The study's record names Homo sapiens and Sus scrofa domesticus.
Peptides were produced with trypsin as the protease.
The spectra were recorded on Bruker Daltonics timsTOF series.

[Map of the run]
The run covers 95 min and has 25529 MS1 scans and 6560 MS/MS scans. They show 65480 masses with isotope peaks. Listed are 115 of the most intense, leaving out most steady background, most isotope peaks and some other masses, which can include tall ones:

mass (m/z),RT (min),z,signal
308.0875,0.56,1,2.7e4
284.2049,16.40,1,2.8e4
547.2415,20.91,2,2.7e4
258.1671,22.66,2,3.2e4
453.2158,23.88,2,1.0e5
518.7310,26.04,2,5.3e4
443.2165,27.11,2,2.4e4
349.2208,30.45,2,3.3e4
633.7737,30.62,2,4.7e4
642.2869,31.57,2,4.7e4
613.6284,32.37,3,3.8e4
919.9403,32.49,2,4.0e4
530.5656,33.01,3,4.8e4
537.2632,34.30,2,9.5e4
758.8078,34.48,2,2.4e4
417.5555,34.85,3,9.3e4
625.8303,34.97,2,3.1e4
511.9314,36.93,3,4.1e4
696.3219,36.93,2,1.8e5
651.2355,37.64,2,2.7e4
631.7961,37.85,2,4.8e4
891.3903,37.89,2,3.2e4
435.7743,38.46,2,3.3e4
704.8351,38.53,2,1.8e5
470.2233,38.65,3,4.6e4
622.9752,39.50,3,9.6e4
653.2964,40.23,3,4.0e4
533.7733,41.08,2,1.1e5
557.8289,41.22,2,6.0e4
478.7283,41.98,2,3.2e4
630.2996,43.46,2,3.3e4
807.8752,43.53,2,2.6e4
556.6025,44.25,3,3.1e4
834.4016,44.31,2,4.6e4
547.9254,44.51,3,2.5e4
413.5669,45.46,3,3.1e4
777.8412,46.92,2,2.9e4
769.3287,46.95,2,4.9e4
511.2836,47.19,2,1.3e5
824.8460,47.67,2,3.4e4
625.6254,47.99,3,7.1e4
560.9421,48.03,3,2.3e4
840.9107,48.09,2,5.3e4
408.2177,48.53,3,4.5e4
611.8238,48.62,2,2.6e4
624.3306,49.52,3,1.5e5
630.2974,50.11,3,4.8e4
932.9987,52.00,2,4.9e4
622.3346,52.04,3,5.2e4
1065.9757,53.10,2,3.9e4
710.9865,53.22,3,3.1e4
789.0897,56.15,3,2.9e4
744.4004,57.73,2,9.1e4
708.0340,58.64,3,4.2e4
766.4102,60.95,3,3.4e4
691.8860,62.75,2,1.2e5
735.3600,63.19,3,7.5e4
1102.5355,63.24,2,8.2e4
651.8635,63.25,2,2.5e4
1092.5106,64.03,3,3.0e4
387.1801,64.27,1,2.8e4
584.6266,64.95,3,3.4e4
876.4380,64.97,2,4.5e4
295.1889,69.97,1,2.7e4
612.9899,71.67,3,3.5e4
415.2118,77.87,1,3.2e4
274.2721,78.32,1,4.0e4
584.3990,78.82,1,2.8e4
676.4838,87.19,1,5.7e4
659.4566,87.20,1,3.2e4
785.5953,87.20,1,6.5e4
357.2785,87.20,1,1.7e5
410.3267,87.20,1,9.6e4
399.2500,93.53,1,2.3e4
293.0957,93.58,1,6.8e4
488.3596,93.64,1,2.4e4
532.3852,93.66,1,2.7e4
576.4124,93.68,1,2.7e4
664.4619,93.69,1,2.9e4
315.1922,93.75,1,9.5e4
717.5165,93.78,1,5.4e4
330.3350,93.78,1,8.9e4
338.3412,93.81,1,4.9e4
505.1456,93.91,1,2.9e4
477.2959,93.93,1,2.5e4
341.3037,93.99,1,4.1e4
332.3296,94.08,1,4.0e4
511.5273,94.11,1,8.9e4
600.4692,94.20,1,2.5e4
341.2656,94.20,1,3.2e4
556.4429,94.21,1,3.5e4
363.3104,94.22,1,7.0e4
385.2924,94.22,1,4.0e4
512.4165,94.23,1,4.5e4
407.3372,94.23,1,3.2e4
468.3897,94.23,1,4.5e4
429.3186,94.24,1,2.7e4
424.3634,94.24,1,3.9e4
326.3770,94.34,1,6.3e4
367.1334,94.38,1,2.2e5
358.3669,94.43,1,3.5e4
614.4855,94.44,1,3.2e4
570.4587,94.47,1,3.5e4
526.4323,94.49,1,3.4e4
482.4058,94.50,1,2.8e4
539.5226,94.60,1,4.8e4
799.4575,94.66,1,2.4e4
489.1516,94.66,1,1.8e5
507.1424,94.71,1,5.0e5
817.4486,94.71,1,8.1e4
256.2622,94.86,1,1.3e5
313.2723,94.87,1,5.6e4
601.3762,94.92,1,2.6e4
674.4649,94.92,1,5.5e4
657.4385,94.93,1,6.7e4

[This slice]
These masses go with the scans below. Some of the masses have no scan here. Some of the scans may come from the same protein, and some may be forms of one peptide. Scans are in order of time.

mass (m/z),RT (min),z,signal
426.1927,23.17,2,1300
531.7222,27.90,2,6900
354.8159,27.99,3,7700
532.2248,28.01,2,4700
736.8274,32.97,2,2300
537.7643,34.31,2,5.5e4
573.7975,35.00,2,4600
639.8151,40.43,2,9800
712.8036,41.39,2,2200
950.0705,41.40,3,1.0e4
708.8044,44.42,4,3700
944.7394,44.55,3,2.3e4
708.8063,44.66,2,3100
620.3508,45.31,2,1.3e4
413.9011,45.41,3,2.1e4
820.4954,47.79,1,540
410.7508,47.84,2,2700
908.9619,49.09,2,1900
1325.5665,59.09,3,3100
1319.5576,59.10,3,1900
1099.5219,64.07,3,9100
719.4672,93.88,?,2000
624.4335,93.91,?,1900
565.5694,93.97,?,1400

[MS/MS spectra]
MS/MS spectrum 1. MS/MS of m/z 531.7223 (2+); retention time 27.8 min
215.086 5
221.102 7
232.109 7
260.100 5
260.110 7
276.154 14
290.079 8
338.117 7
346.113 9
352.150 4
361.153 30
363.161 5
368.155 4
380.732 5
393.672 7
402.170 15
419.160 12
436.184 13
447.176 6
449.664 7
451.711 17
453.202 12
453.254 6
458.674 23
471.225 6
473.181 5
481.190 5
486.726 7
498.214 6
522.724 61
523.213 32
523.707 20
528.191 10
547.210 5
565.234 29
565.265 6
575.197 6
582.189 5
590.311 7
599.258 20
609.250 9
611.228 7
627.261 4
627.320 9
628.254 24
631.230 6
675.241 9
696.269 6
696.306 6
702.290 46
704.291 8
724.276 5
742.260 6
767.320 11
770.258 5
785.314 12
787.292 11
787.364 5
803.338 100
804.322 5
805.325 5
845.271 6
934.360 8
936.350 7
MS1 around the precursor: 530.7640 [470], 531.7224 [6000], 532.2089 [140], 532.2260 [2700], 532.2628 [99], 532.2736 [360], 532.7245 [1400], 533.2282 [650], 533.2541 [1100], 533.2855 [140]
First choice: C[Carbamidomethyl]VTHEC[Carbamidomethyl]EK [probable, 95%]
Interpreted peaks:
m/z 276.154: y2 +EK
m/z 436.184: y3 +C[Carbamidomethyl]
m/z 565.234: y4 +E
m/z 702.290: y5 +H
m/z 803.338: y6 +T
m/z 402.170: y6++
m/z 451.711: y7++ +V
m/z 260.110: b2 +C[Carbamidomethyl]V
m/z 361.153: b3 +T
m/z 498.214: b4 +H
m/z 627.261: b5 +E
m/z 787.292: b6 +C[Carbamidomethyl]
m/z 458.674: b7++ +E
m/z 419.160: y3-NH3
m/z 547.210: y4-H2O
m/z 785.314: y6-H2O
m/z 609.250: b5-H2O
m/z 449.664: b7-H2O++
m/z 232.109: a2
m/z 522.724: p-H2O++
m/z 523.213: p-NH3++
m/z 290.079: internal-EC[Carbamidomethyl]
m/z 368.155: internal-THE
m/z 528.191: internal-THEC[Carbamidomethyl]

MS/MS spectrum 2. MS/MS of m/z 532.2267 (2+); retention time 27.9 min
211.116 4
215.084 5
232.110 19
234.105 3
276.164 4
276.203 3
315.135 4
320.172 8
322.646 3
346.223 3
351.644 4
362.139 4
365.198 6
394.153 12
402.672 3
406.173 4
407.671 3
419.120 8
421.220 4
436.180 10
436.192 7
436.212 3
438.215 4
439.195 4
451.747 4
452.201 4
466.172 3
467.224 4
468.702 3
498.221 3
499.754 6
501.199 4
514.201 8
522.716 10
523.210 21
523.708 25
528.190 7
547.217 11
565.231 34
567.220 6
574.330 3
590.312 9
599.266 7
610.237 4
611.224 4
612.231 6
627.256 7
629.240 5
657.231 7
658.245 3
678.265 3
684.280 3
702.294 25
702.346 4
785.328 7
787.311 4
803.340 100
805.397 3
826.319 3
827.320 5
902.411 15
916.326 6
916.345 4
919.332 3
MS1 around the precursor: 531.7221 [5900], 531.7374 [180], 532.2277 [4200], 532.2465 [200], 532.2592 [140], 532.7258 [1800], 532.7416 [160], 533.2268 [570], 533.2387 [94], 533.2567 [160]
First choice: C[Carbamidomethyl]VTHEC[Carbamidomethyl]EK with an M+1 precursor [secure, 99%]
Interpreted peaks:
m/z 436.192: y3 +C[Carbamidomethyl]EK
m/z 565.231: y4 +E
m/z 702.294: y5 +H
m/z 351.644: y5++
m/z 803.340: y6 +T
m/z 902.411: y7 +V
m/z 498.221: b4
m/z 627.256: b5 +E
m/z 394.153: b6++ +C[Carbamidomethyl]
m/z 916.326: b7 +E
m/z 547.217: y4-H2O
m/z 684.280: y5-H2O
m/z 785.328: y6-H2O
m/z 232.110: a2
m/z 599.266: a5
m/z 522.716: p-H2O++
m/z 523.210: p-NH3++
m/z 528.190: internal-THEC[Carbamidomethyl]
m/z 523.708: p-NH3++ isotope

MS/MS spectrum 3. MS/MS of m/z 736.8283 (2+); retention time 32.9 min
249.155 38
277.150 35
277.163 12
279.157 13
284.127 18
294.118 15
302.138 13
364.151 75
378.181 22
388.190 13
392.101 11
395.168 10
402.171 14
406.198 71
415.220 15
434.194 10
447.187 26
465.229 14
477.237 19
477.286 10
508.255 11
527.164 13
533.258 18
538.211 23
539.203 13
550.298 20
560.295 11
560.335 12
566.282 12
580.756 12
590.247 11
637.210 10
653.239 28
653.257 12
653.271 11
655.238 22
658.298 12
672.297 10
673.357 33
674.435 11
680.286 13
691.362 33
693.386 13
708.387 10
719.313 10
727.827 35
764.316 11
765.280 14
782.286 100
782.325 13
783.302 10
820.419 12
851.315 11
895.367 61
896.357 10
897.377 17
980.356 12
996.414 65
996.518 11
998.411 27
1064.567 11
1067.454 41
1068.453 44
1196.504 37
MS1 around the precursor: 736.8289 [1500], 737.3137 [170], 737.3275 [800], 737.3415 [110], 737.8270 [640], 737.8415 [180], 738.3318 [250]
First choice: IYEATLEDC[Carbamidomethyl]C[Carbamidomethyl]AK [uncertain, 50%]; or LYEATLEDC[Carbamidomethyl]C[Carbamidomethyl]AK [uncertain, 50%]
Interpreted peaks (first sequence):
m/z 378.181: y3 +C[Carbamidomethyl]AK
m/z 538.211: y4 +C[Carbamidomethyl]
m/z 653.239: y5 +D
m/z 782.286: y6 +E
m/z 895.367: y7 +L
m/z 996.414: y8 +T
m/z 1067.454: y9 +A
m/z 1196.504: y10 +E
m/z 680.286: y11++ +Y
m/z 277.150: b2 +IY
m/z 406.198: b3 +E
m/z 477.237: b4 +A
m/z 691.362: b6 +TL
m/z 820.419: b7 +E
m/z 590.247: y10-NH3++
m/z 388.190: b3-H2O
m/z 673.357: b6-H2O
m/z 249.155: a2
m/z 727.827: p-H2O++
m/z 364.151: internal-YEA
m/z 415.220: internal-EATL
m/z 1068.453: y9 isotope

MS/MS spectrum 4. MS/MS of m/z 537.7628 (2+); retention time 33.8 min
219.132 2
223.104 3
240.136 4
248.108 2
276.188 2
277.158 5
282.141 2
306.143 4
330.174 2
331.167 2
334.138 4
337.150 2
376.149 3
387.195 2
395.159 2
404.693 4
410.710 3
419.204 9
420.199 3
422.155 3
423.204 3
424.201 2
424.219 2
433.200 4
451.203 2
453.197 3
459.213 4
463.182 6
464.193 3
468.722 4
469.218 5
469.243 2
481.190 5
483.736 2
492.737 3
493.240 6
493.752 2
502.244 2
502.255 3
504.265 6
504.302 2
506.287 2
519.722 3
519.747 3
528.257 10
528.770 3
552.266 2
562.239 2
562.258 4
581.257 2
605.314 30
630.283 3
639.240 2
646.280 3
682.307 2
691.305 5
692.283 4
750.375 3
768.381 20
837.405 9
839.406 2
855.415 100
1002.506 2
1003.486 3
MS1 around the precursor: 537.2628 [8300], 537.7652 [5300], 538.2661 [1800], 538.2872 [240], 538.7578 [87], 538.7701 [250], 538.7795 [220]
First choice: AFSYTEVEK with an M+1 precursor [secure, 98%]
Interpreted peaks:
m/z 504.265: y4
m/z 605.314: y5 +T
m/z 768.381: y6 +Y
m/z 855.415: y7 +S
m/z 306.143: b3 +AFS
m/z 750.375: y6-H2O
m/z 837.405: y7-H2O
m/z 419.204: y7-H2O++
m/z 492.737: y8-H2O++
m/z 451.203: b4-H2O
m/z 528.257: p-H2O++
m/z 481.190: internal-SYTE
m/z 493.240: y8-H2O++ isotope

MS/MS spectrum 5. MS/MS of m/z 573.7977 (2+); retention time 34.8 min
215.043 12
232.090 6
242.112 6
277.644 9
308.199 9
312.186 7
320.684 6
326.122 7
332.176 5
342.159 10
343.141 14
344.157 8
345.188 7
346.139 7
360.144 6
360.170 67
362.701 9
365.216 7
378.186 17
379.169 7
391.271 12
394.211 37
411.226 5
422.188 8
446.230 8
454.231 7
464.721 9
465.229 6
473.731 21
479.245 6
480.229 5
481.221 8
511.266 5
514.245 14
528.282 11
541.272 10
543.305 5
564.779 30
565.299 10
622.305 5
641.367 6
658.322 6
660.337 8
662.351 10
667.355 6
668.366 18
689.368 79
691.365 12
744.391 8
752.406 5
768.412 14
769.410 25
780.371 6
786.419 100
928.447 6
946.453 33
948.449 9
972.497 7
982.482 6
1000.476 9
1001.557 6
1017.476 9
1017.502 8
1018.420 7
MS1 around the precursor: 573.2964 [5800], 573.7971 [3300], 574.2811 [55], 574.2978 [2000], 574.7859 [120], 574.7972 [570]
First choice: KAC[Carbamidomethyl]PPLTC[Carbamidomethyl]AK with an M+1 precursor [secure, 99%]
Interpreted peaks:
m/z 378.186: y3 +C[Carbamidomethyl]AK
m/z 689.368: y6 +PLT
m/z 345.188: y6++
m/z 786.419: y7 +P
m/z 946.453: y8 +C[Carbamidomethyl]
m/z 473.731: y8++
m/z 1017.476: y9 +A
m/z 360.170: b3 +KAC[Carbamidomethyl]
m/z 277.644: b5++ +PP
m/z 667.355: b6 +L
m/z 768.412: b7 +T
m/z 928.447: b8 +C[Carbamidomethyl]
m/z 464.721: b8++
m/z 1000.476: y9-NH3
m/z 342.159: b3-H2O
m/z 343.141: b3-NH3
m/z 332.176: a3
m/z 564.779: p-NH3++
m/z 308.199: internal-PPL
m/z 769.410: b7 isotope

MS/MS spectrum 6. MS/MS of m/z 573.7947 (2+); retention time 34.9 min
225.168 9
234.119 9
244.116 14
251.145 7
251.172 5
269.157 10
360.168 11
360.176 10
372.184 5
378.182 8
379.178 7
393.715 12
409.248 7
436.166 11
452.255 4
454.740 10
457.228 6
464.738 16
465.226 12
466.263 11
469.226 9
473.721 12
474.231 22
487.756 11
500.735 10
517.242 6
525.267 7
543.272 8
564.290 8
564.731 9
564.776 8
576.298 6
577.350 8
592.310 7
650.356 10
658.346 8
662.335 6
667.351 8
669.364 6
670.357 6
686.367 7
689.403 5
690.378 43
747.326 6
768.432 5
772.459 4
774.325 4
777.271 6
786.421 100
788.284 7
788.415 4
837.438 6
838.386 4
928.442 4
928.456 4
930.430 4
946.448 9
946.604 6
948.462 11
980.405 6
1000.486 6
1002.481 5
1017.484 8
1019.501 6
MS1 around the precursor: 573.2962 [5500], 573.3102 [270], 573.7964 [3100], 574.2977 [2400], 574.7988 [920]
First choice: KAC[Carbamidomethyl]PPLTC[Carbamidomethyl]AK with an M+1 precursor [secure, 99%]
Interpreted peaks:
m/z 378.182: y3 +C[Carbamidomethyl]AK
m/z 592.310: y5 +LT
m/z 786.421: y7 +PP
m/z 393.715: y7++
m/z 946.448: y8 +C[Carbamidomethyl]
m/z 473.721: y8++
m/z 1017.484: y9 +A
m/z 360.168: b3 +KAC[Carbamidomethyl]
m/z 457.228: b4 +P
m/z 667.351: b6 +PL
m/z 928.442: b8 +TC[Carbamidomethyl]
m/z 500.735: y9-NH3++
m/z 564.290: p-H2O++
m/z 564.776: p-NH3++
m/z 409.248: internal-PPLT

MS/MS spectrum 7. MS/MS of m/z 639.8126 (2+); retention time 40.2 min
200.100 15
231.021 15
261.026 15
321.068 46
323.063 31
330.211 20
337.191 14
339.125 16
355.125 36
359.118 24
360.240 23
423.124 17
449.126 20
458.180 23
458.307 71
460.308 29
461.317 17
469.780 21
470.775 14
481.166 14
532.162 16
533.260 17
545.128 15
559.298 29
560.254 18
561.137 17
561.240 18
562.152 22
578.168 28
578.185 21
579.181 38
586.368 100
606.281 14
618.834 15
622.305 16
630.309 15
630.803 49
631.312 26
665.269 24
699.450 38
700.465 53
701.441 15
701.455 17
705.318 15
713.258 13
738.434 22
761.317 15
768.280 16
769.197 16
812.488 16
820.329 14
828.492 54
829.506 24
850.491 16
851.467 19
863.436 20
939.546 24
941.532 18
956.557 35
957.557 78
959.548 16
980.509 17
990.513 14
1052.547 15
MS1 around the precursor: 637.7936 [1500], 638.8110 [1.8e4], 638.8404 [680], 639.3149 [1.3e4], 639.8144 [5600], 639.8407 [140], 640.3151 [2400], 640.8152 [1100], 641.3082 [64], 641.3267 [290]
First choice: C[Carbamidomethyl]C[Carbamidomethyl]QELQVALR with an M+2 precursor [secure, 99%]
Interpreted peaks:
m/z 458.307: y4
m/z 586.368: y5 +Q
m/z 699.450: y6 +L
m/z 828.492: y7 +E
m/z 956.557: y8 +Q
m/z 321.068: b2 +C[Carbamidomethyl]C[Carbamidomethyl]
m/z 449.126: b3 +Q
m/z 578.168: b4 +E
m/z 561.137: b4-NH3
m/z 957.557: y8 isotope

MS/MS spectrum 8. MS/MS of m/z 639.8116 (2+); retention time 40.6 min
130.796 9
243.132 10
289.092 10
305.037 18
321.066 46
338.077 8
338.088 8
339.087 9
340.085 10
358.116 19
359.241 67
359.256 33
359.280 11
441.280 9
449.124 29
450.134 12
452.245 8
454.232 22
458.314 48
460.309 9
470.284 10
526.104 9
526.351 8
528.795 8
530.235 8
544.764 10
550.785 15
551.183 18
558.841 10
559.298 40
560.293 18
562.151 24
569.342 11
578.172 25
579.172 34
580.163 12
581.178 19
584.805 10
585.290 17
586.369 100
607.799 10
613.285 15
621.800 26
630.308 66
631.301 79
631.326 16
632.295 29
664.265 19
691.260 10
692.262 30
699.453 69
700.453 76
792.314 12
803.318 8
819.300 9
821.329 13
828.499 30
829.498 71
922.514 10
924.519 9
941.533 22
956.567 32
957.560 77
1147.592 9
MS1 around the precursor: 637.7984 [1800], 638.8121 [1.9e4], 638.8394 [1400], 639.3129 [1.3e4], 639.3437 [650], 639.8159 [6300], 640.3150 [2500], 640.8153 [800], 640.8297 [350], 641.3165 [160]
First choice: C[Carbamidomethyl]C[Carbamidomethyl]QELQVALR with an M+2 precursor [secure, 99%]
Interpreted peaks:
m/z 359.241: y3 +ALR
m/z 458.314: y4 +V
m/z 586.369: y5 +Q
m/z 699.453: y6 +L
m/z 828.499: y7 +E
m/z 956.567: y8 +Q
m/z 321.066: b2 +C[Carbamidomethyl]C[Carbamidomethyl]
m/z 449.124: b3 +Q
m/z 578.172: b4 +E
m/z 691.260: b5 +L
m/z 819.300: b6 +Q
m/z 441.280: y4-NH3
m/z 569.342: y5-NH3
m/z 630.308: p-NH3++
m/z 579.172: b4 isotope
m/z 692.262: b5 isotope
m/z 700.453: y6 isotope
m/z 829.498: y7 isotope

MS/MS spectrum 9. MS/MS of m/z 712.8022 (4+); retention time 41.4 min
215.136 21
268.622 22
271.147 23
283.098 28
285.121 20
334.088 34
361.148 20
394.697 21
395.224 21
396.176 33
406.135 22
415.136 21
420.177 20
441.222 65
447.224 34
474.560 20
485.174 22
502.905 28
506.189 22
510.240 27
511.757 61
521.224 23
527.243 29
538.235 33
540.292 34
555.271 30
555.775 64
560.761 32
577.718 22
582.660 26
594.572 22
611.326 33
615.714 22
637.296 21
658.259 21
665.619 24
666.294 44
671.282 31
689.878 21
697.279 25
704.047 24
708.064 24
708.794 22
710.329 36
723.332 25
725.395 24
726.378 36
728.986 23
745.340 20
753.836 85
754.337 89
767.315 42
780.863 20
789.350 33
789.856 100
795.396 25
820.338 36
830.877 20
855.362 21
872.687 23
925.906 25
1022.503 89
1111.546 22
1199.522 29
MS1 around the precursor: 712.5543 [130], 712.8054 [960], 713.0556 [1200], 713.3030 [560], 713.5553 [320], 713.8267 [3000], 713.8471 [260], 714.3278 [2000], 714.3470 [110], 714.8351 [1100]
First choice: LTYC[Carbamidomethyl]QGNC[Carbamidomethyl]GDTASM[Oxidation]YSPEANAVEHR with an M+1 precursor [probable, 90%]; or LTYC[Carbamidomethyl]QGN[Deamidated]C[Carbamidomethyl]GDTASM[Oxidation]YSPEANAVEHR [outside chance, 10%]
Interpreted peaks (first sequence):
m/z 441.222: y3 +EHR
m/z 540.292: y4 +V
m/z 611.326: y5 +A
m/z 1022.503: y9
m/z 511.757: y9++
m/z 555.271: y10++ +S
m/z 710.329: y12++ +M[Oxidation]Y
m/z 753.836: y13++ +S
m/z 789.350: y14++ +A
m/z 925.906: y17++ +GDT
m/z 215.136: b2 +LT
m/z 538.235: b4 +YC[Carbamidomethyl]
m/z 666.294: b5 +Q
m/z 830.877: y15-H2O++
m/z 820.338: b7-NH3
m/z 510.240: a4
m/z 485.174: internal-SM[Oxidation]YS
m/z 555.775: y10++ isotope
m/z 754.337: y13++ isotope
m/z 789.856: y14++ isotope

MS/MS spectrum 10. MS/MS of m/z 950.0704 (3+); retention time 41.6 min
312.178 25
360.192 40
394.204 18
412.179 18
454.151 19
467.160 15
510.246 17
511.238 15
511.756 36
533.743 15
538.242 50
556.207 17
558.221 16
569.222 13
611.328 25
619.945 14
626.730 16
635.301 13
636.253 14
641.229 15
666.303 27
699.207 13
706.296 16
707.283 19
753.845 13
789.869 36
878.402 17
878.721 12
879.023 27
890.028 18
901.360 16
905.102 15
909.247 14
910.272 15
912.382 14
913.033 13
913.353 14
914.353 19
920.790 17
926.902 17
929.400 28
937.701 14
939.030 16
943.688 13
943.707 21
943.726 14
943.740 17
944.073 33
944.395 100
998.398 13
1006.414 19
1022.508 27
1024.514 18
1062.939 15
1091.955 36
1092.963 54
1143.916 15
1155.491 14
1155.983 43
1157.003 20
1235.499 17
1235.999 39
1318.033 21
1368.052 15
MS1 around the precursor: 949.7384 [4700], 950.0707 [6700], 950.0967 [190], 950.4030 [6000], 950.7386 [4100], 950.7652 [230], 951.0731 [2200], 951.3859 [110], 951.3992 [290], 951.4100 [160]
First choice: LTYC[Carbamidomethyl]QGN[Deamidated]C[Carbamidomethyl]GDTASM[Oxidation]YSPEANAVEHR [uncertain, 45%]; or LTYC[Carbamidomethyl]QGNC[Carbamidomethyl]GDTASM[Oxidation]YSPEANAVEHR with an M+1 precursor [uncertain, 45%]
Interpreted peaks (first sequence):
m/z 312.178: y2 +HR
m/z 611.328: y5 +AVE
m/z 1022.508: y9
m/z 511.756: y9++
m/z 753.845: y13++
m/z 1091.955: y20++
m/z 1155.983: y21++ +Q
m/z 1235.999: y22++ +C[Carbamidomethyl]
m/z 1368.052: y24++ +TY
m/z 538.242: b4
m/z 666.303: b5 +Q
m/z 998.398: b8 +GN[Deamidated]C[Carbamidomethyl]
m/z 360.192: b3-H2O
m/z 706.296: b6-NH3
m/z 510.246: a4
m/z 944.073: p-H2O+++
m/z 944.395: p-NH3+++

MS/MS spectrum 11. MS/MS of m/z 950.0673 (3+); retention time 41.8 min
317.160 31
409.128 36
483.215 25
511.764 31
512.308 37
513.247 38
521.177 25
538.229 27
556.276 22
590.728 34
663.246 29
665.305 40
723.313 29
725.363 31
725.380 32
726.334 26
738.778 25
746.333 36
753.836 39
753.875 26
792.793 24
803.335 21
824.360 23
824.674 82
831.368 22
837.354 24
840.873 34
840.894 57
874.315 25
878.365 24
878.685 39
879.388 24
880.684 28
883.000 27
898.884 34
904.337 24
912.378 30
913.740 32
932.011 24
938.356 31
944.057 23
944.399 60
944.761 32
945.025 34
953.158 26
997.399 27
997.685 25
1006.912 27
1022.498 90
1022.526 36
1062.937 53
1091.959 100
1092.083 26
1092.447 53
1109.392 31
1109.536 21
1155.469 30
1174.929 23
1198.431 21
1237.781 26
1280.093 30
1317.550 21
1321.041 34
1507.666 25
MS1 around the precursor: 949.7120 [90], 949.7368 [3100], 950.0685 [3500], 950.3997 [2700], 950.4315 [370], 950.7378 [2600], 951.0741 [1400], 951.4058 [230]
First choice: LTYC[Carbamidomethyl]QGNC[Carbamidomethyl]GDTASM[Oxidation]YSPEANAVEHR with an M+1 precursor [probable, 90%]
Interpreted peaks:
m/z 725.363: y6
m/z 1022.498: y9 +PEA
m/z 511.764: y9++
m/z 1109.536: y10 +S
m/z 753.836: y13++ +SM[Oxidation]Y
m/z 1062.937: y19++
m/z 1155.469: y21++ +QG
m/z 538.229: b4
m/z 723.313: b6 +QG
m/z 837.354: b7 +N
m/z 997.399: b8 +C[Carbamidomethyl]
m/z 831.368: y15-NH3++
m/z 944.057: p-NH3+++
m/z 483.215: internal-PEANA
m/z 944.399: p-NH3+++ isotope

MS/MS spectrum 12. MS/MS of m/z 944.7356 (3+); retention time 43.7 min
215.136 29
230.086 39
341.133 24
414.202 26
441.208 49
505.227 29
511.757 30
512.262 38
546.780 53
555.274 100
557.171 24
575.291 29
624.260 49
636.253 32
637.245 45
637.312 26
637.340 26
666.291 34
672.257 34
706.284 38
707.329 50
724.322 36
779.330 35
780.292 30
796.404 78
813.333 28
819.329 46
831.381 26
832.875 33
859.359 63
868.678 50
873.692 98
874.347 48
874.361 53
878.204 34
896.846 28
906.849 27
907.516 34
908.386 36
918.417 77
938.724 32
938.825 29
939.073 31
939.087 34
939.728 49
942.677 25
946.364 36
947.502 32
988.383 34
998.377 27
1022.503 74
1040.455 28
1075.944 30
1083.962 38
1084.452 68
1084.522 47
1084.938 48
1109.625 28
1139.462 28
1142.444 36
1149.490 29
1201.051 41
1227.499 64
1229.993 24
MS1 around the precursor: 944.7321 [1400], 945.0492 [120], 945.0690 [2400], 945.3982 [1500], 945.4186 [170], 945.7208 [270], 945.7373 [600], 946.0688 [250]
First choice: LTYC[Carbamidomethyl]QGNC[Carbamidomethyl]GDTASMYSPEANAVEHR with an M+1 precursor [favoured, 65%]; or LTYC[Carbamidomethyl]QGN[Deamidated]C[Carbamidomethyl]GDTASMYSPEANAVEHR [outside chance, 10%]
Interpreted peaks (first sequence):
m/z 796.404: y7
m/z 1022.503: y9 +PE
m/z 511.757: y9++
m/z 555.274: y10++ +S
m/z 1227.499: y22++
m/z 215.136: b2 +LT
m/z 666.291: b5 +YC[Carbamidomethyl]Q
m/z 706.284: b6-NH3
m/z 938.724: p-NH3+++
m/z 512.262: y9++ isotope

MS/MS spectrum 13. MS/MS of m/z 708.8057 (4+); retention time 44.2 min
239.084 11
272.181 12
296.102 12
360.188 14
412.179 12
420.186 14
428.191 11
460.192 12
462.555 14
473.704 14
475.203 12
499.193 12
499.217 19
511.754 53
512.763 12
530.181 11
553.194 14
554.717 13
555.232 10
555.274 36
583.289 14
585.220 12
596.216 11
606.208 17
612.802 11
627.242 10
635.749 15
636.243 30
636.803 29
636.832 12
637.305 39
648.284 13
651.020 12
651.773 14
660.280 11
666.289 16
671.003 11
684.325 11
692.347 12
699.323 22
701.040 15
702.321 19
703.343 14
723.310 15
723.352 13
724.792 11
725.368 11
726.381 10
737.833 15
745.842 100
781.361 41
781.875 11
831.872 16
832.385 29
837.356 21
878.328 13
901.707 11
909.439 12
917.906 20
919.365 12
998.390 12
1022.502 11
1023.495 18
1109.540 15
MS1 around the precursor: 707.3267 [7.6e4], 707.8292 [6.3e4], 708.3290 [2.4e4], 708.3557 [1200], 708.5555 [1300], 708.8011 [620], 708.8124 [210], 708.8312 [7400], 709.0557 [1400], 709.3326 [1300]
First choice: LTYC[Carbamidomethyl]QGNC[Carbamidomethyl]GDTASMYSPEANAVEHR with an M+1 precursor [secure, 99%]
Interpreted peaks:
m/z 725.368: y6
m/z 1022.502: y9 +PEA
m/z 511.754: y9++
m/z 1109.540: y10 +S
m/z 555.274: y10++
m/z 636.803: y11++ +Y
m/z 702.321: y12++ +M
m/z 745.842: y13++ +S
m/z 781.361: y14++ +A
m/z 831.872: y15++ +T
m/z 917.906: y17++ +GD
m/z 666.289: b5
m/z 723.310: b6 +G
m/z 837.356: b7 +N
m/z 360.188: b3-H2O
m/z 648.284: b5-H2O
m/z 637.305: y11++ isotope

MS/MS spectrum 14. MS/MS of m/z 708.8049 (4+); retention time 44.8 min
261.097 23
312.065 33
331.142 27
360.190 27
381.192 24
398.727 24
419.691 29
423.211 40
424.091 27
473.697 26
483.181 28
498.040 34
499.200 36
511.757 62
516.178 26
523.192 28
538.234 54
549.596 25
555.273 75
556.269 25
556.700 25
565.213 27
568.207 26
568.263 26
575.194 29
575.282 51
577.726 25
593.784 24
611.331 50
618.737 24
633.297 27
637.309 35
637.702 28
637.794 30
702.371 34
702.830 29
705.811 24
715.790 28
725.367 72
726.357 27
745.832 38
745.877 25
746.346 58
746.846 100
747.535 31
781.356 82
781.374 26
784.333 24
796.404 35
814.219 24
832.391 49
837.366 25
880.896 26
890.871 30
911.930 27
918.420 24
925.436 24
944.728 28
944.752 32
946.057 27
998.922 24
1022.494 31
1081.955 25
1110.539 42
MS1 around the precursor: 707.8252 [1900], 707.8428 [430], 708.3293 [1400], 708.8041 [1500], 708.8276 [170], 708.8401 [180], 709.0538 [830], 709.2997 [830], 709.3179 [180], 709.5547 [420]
First choice: LTYC[Carbamidomethyl]QGNC[Carbamidomethyl]GDTASMYSPEANAVEHR with an M+1 precursor [probable, 85%]
Interpreted peaks:
m/z 611.331: y5
m/z 725.367: y6 +N
m/z 796.404: y7 +A
m/z 925.436: y8 +E
m/z 1022.494: y9 +P
m/z 511.757: y9++
m/z 555.273: y10++ +S
m/z 745.832: y13++ +SMY
m/z 781.356: y14++ +A
m/z 538.234: b4
m/z 837.366: b7 +QGN
m/z 423.211: y3-H2O
m/z 880.896: y16-NH3++
m/z 360.190: b3-H2O

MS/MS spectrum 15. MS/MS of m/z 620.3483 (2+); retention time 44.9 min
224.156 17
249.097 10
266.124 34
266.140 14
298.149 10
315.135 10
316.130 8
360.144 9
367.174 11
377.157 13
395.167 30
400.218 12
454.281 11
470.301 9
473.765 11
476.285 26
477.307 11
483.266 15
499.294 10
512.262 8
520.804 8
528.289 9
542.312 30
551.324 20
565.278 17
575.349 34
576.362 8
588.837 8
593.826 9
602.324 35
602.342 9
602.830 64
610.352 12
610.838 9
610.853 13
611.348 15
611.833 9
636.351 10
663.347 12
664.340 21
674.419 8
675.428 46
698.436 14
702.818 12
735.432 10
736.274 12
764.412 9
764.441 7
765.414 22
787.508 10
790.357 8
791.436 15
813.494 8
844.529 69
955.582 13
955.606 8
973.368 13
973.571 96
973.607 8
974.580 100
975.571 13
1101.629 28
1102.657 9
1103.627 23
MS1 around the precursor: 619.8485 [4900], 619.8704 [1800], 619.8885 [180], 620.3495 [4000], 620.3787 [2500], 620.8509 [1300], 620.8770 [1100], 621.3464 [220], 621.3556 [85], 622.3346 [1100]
First choice: HQEGLVVVTTR with an M+1 precursor [secure, 99%]
Interpreted peaks:
m/z 476.285: y4
m/z 575.349: y5 +V
m/z 674.419: y6 +V
m/z 787.508: y7 +L
m/z 844.529: y8 +G
m/z 973.571: y9 +E
m/z 1101.629: y10 +Q
m/z 551.324: y10++
m/z 266.124: b2 +HQ
m/z 395.167: b3 +E
m/z 565.278: b5 +GL
m/z 664.340: b6 +V
m/z 542.312: y10-H2O++
m/z 249.097: b2-NH3
m/z 377.157: b3-H2O
m/z 367.174: a3
m/z 636.351: a6
m/z 610.838: p-H2O++
m/z 675.428: y6 isotope
m/z 974.580: y9 isotope

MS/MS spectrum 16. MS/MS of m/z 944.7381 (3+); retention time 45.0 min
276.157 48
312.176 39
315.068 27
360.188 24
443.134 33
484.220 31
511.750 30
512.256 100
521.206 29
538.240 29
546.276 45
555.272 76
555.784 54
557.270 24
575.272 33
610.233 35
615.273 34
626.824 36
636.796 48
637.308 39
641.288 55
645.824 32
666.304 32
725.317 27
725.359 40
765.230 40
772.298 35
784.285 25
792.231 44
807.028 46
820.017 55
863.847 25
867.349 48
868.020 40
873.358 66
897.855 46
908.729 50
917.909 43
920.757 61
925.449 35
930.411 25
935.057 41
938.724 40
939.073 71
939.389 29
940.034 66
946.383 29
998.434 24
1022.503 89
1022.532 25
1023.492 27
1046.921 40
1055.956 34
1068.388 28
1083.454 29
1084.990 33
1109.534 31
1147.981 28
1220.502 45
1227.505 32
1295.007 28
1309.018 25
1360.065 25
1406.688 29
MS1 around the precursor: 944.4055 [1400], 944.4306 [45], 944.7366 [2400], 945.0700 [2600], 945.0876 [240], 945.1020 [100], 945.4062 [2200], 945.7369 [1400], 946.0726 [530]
First choice: LTYC[Carbamidomethyl]QGNC[Carbamidomethyl]GDTASMYSPEANAVEHR with an M+1 precursor [probable, 90%]
Interpreted peaks:
m/z 312.176: y2 +HR
m/z 725.359: y6
m/z 925.449: y8 +EA
m/z 1022.503: y9 +P
m/z 511.750: y9++
m/z 1109.534: y10 +S
m/z 555.272: y10++
m/z 636.796: y11++ +Y
m/z 917.909: y17++
m/z 1083.454: y20++ +GNC[Carbamidomethyl]
m/z 1227.505: y22++ +C[Carbamidomethyl]Q
m/z 1309.018: y23++ +Y
m/z 538.240: b4
m/z 666.304: b5 +Q
m/z 360.188: b3-H2O
m/z 938.724: p-NH3+++
m/z 512.256: y9++ isotope

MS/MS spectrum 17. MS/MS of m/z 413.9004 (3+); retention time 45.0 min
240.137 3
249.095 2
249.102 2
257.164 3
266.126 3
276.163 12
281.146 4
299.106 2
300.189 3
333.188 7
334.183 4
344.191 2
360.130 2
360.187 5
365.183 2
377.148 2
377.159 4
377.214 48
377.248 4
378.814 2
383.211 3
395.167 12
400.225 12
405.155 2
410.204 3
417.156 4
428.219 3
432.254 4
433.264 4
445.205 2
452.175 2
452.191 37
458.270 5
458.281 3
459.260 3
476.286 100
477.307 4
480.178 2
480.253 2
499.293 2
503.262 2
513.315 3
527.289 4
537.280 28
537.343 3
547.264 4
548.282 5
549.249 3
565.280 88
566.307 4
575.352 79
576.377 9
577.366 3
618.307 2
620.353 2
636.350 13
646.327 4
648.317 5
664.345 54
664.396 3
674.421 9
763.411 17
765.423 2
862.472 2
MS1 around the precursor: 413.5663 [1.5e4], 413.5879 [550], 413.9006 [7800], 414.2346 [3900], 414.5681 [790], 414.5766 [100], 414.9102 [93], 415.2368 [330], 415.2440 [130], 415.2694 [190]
First choice: HQEGLVVVTTR with an M+1 precursor [secure, 99%]
Interpreted peaks:
m/z 276.163: y2 +TR
m/z 377.214: y3 +T
m/z 476.286: y4 +V
m/z 575.352: y5 +V
m/z 674.421: y6 +V
m/z 266.126: b2 +HQ
m/z 395.167: b3 +E
m/z 452.191: b4 +G
m/z 565.280: b5 +L
m/z 664.345: b6 +V
m/z 763.411: b7 +V
m/z 862.472: b8 +V
m/z 360.187: y3-NH3
m/z 458.270: y4-H2O
m/z 459.260: y4-NH3
m/z 249.095: b2-NH3
m/z 377.159: b3-H2O
m/z 547.264: b5-H2O
m/z 646.327: b6-H2O
m/z 537.280: a5
m/z 636.350: a6

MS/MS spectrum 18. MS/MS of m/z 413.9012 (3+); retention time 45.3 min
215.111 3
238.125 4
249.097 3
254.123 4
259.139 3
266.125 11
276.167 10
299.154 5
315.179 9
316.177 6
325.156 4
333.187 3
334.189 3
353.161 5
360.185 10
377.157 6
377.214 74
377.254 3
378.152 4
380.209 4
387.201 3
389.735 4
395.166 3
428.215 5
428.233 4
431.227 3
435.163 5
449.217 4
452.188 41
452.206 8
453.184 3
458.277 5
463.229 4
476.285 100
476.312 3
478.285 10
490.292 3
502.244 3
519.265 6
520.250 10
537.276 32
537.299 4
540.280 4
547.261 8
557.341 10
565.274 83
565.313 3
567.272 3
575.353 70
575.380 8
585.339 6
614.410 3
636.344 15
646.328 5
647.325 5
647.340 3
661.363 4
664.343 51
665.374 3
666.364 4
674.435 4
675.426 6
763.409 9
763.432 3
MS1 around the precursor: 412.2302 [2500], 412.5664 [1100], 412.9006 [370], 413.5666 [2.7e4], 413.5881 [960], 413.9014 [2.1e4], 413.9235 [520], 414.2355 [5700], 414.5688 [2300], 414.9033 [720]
First choice: HQEGLVVVTTR with an M+1 precursor [secure, 99%]
Interpreted peaks:
m/z 276.167: y2 +TR
m/z 377.214: y3 +T
m/z 476.285: y4 +V
m/z 575.353: y5 +V
m/z 266.125: b2 +HQ
m/z 395.166: b3 +E
m/z 452.188: b4 +G
m/z 565.274: b5 +L
m/z 664.343: b6 +V
m/z 763.409: b7 +V
m/z 259.139: y2-NH3
m/z 360.185: y3-NH3
m/z 458.277: y4-H2O
m/z 557.341: y5-H2O
m/z 478.285: y9-H2O++
m/z 249.097: b2-NH3
m/z 377.157: b3-H2O
m/z 435.163: b4-NH3
m/z 547.261: b5-H2O
m/z 646.328: b6-H2O
m/z 537.276: a5
m/z 636.344: a6
m/z 428.215: internal-QEGL

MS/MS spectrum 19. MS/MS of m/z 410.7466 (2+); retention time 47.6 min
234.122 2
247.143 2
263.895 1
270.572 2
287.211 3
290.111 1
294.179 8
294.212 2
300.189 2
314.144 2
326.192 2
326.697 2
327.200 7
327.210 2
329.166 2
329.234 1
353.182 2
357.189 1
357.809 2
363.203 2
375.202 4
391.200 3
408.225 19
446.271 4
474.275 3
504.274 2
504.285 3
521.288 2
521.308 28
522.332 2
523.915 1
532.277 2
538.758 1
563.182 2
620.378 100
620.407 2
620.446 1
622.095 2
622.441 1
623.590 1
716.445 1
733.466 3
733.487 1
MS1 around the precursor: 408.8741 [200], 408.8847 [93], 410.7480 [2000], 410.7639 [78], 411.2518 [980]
First choice: SLVINFK [probable, 90%]
Interpreted peaks:
m/z 294.179: y2 +FK
m/z 408.225: y3 +N
m/z 521.308: y4 +I
m/z 620.378: y5 +V
m/z 733.466: y6 +L
m/z 300.189: b3 +SLV
m/z 391.200: y3-NH3
m/z 504.285: y4-NH3
m/z 716.445: y6-NH3
m/z 327.200: internal-VIN
m/z 375.202: internal-INF
m/z 474.275: internal-VINF

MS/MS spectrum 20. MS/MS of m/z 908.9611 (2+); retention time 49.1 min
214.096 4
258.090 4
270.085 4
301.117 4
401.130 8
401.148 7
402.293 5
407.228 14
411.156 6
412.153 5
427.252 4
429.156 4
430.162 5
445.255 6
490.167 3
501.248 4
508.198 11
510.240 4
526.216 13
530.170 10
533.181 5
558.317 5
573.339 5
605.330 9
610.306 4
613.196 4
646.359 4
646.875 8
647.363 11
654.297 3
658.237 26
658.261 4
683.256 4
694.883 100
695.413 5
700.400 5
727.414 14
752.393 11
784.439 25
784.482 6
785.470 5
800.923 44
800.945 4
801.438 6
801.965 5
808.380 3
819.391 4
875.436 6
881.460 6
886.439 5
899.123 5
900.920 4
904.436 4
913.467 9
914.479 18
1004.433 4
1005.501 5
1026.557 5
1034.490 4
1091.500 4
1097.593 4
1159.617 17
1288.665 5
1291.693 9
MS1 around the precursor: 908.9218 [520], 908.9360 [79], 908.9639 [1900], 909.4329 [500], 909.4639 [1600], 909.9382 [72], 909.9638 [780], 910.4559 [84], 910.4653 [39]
First choice: ESPDPPPALQ[Deamidated]GPGGDLLR [favoured, 65%]
Interpreted peaks:
m/z 573.339: y5
m/z 727.414: y7 +PG
m/z 784.439: y8 +G
m/z 913.467: y9 +Q[Deamidated]
m/z 1026.557: y10 +L
m/z 1097.593: y11 +A
m/z 1291.693: y13 +PP
m/z 646.359: y13++
m/z 694.883: y14++ +P
m/z 752.393: y15++ +D
m/z 800.923: y16++ +P
m/z 429.156: b4
m/z 526.216: b5 +P
m/z 904.436: b9
m/z 411.156: b4-H2O
m/z 508.198: b5-H2O
m/z 886.439: b9-H2O
m/z 605.330: internal-PPPALQ[Deamidated]

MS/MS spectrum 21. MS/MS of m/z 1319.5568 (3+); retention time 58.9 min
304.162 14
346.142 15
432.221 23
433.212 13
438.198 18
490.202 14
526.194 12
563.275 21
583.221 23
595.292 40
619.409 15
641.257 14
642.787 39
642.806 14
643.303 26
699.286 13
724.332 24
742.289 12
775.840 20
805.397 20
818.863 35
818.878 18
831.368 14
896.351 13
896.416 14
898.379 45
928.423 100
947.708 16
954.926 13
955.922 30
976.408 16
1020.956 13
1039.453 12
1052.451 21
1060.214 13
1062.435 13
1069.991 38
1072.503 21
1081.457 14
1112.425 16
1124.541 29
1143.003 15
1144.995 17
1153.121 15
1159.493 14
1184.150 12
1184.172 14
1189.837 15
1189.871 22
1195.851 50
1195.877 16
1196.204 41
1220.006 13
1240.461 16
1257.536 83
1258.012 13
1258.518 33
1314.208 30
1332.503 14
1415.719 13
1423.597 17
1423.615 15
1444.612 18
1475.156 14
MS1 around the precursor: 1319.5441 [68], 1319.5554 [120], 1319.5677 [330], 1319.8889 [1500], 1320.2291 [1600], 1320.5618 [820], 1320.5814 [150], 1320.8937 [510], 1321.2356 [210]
First choice: C[Pyro-carbamidomethyl]EVPGGPESDTFAISC[Carbamidomethyl]ETQIC[Carbamidomethyl]STYC[Carbamidomethyl]PVGFEYQER [outside chance, 35%]
Interpreted peaks:
m/z 304.162: y2 +ER
m/z 432.221: y3 +Q
m/z 595.292: y4 +Y
m/z 724.332: y5 +E
m/z 928.423: y7 +GF
m/z 1124.541: y9 +PV
m/z 642.787: y10++ +C[Carbamidomethyl]
m/z 898.379: y14++
m/z 954.926: y15++ +I
m/z 1257.536: y20++
m/z 1195.851: y31+++
m/z 526.194: b5
m/z 583.221: b6 +G
m/z 896.351: b9 +PES
m/z 1112.425: b11 +DT
m/z 433.212: internal-VGFE
m/z 438.198: internal-PGGPE
m/z 490.202: internal-ISC[Carbamidomethyl]E

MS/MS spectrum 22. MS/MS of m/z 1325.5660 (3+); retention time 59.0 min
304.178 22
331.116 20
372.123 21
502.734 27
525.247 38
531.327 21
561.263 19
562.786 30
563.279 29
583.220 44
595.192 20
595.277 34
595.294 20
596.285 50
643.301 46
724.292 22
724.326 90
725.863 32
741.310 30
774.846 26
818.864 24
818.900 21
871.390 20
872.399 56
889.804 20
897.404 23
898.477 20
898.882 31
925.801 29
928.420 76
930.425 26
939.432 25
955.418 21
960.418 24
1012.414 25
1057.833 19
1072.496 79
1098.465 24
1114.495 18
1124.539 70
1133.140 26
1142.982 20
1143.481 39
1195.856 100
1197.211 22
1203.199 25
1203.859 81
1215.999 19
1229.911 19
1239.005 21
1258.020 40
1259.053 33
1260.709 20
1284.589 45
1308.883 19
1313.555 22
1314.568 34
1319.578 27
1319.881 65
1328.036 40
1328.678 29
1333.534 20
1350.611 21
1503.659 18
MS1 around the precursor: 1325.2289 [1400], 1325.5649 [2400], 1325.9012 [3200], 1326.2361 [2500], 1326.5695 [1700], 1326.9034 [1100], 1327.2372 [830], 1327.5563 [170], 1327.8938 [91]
First choice: C[Carbamidomethyl]EVPGGPESDTFAISC[Carbamidomethyl]ETQIC[Carbamidomethyl]STYC[Carbamidomethyl]PVGFEYQER with an M+1 precursor [uncertain, 45%]; or C[Carbamidomethyl]EVPGGPESDTFAISC[Carbamidomethyl]ETQ[Deamidated]IC[Carbamidomethyl]STYC[Carbamidomethyl]PVGFEYQER [outside chance, 15%]
Interpreted peaks (first sequence):
m/z 595.277: y4
m/z 724.326: y5 +E
m/z 871.390: y6 +F
m/z 928.420: y7 +G
m/z 1124.539: y9 +PV
m/z 1284.589: y10 +C[Carbamidomethyl]
m/z 774.846: y12++ +TY
m/z 1195.856: y31+++
m/z 596.285: y4 isotope
m/z 872.399: y6 isotope

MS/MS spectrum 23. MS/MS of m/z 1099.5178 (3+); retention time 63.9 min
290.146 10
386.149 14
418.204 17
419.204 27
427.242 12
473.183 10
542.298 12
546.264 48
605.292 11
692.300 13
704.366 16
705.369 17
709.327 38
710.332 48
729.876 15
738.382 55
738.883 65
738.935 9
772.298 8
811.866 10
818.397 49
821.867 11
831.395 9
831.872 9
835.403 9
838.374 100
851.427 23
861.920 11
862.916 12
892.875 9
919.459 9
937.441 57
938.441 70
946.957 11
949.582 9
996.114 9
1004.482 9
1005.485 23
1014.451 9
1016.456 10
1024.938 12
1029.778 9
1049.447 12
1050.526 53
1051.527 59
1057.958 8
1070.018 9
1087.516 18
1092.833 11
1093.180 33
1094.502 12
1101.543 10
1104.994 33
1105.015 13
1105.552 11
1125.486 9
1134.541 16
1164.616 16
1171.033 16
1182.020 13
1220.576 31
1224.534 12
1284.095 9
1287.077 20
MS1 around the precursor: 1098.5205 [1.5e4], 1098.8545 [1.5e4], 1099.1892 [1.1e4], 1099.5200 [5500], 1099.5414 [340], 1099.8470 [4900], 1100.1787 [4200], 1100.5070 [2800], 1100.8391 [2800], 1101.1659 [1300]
First choice: VSTDLGRFEEPLAQGWLTHSC[Carbamidomethyl]C[Carbamidomethyl]HRDPAR with an M+1 precursor [uncertain, 40%]; or VSTDLGRFEEPLAQ[Deamidated]GWLTHSC[Carbamidomethyl]C[Carbamidomethyl]HRDPAR [outside chance, 20%]
Interpreted peaks (first sequence):
m/z 1284.095: y21++
m/z 1005.485: b9
m/z 1134.541: b10 +E
m/z 1093.180: p-H2O+++

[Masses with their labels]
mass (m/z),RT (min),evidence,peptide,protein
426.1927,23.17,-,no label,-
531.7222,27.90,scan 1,C[Carbamidomethyl]VTHEC[Carbamidomethyl]EK,Mucin-5AC (A0A4X1UH20)
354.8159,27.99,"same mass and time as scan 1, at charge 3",C[Carbamidomethyl]VTHEC[Carbamidomethyl]EK,Mucin-5AC (A0A4X1UH20)
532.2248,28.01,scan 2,C[Carbamidomethyl]VTHEC[Carbamidomethyl]EK with an M+1 precursor,Mucin-5AC (A0A4X1UH20)
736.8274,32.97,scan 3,IYEATLEDC[Carbamidomethyl]C[Carbamidomethyl]AK (I or L uncertain),ALB
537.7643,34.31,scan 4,AFSYTEVEK with an M+1 precursor,Mucin-5AC (A0A4X1UH20)
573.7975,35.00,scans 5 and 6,KAC[Carbamidomethyl]PPLTC[Carbamidomethyl]AK with an M+1 precursor,Mucin-5AC (A0A4X1UH20)
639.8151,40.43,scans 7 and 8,C[Carbamidomethyl]C[Carbamidomethyl]QELQVALR with an M+2 precursor,Mucin-5AC (A0A4X1UH20)
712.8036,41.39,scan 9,LTYC[Carbamidomethyl]QGNC[Carbamidomethyl]GDTASM[Oxidation]YSPEANAVEHR with an M+1 precursor,Mucin-5AC (A0A4X1UH20)
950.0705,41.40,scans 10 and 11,LTYC[Carbamidomethyl]QGNC[Carbamidomethyl]GDTASM[Oxidation]YSPEANAVEHR with an M+1 precursor,Mucin-5AC (A0A4X1UH20)
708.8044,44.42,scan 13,LTYC[Carbamidomethyl]QGNC[Carbamidomethyl]GDTASMYSPEANAVEHR with an M+1 precursor,Mucin-5AC (A0A4X1UH20)
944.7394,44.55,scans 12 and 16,LTYC[Carbamidomethyl]QGNC[Carbamidomethyl]GDTASMYSPEANAVEHR with an M+1 precursor,Mucin-5AC (A0A4X1UH20)
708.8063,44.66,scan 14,LTYC[Carbamidomethyl]QGNC[Carbamidomethyl]GDTASMYSPEANAVEHR with an M+1 precursor,Mucin-5AC (A0A4X1UH20)
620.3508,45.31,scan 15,HQEGLVVVTTR with an M+1 precursor,Mucin-5AC (A0A4X1UH20)
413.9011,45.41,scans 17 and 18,HQEGLVVVTTR with an M+1 precursor,Mucin-5AC (A0A4X1UH20)
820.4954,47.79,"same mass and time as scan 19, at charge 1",SLVINFK,LGALS4
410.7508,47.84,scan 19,SLVINFK,LGALS4
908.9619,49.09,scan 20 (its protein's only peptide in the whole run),ESPDPPPALQ[Deamidated]GPGGDLLR (uncertain),"VWFD domain-containing protein (A0A8D0NDF4), if the peptide is right (rests on one peptide)"
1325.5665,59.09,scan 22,C[Carbamidomethyl]EVPGGPESDTFAISC[Carbamidomethyl]ETQIC[Carbamidomethyl]STYC[Carbamidomethyl]PVGFEYQER with an M+1 precursor (only a guess),"Mucin-5AC (A0A4X1UH20), if the peptide is right"
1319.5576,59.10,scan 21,C[Pyro-carbamidomethyl]EVPGGPESDTFAISC[Carbamidomethyl]ETQIC[Carbamidomethyl]STYC[Carbamidomethyl]PVGFEYQER (only a guess),"Mucin-5AC (A0A4X1UH20), if the peptide is right"
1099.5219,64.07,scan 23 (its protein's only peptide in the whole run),VSTDLGRFEEPLAQGWLTHSC[Carbamidomethyl]C[Carbamidomethyl]HRDPAR with an M+1 precursor (only a guess),"Kinesin motor domain-containing protein (A0A8D0TQ62), if the peptide is right (rests on one peptide)"
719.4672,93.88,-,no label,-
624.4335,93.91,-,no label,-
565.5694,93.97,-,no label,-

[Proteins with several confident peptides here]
- Scans 1, 2, 4, 5, 6, 7, 8, 9, 10, 11, 13, 14, 15, 16, 17 and 18: 6 peptides of Mucin-5AC (A0A4X1UH20, Sus scrofa). These scans cover residues 3231-3259, 3303-3327, 3330-3339 and 3352-3360 of its 3404 residues. Scans 12, 21 and 22 may belong here too.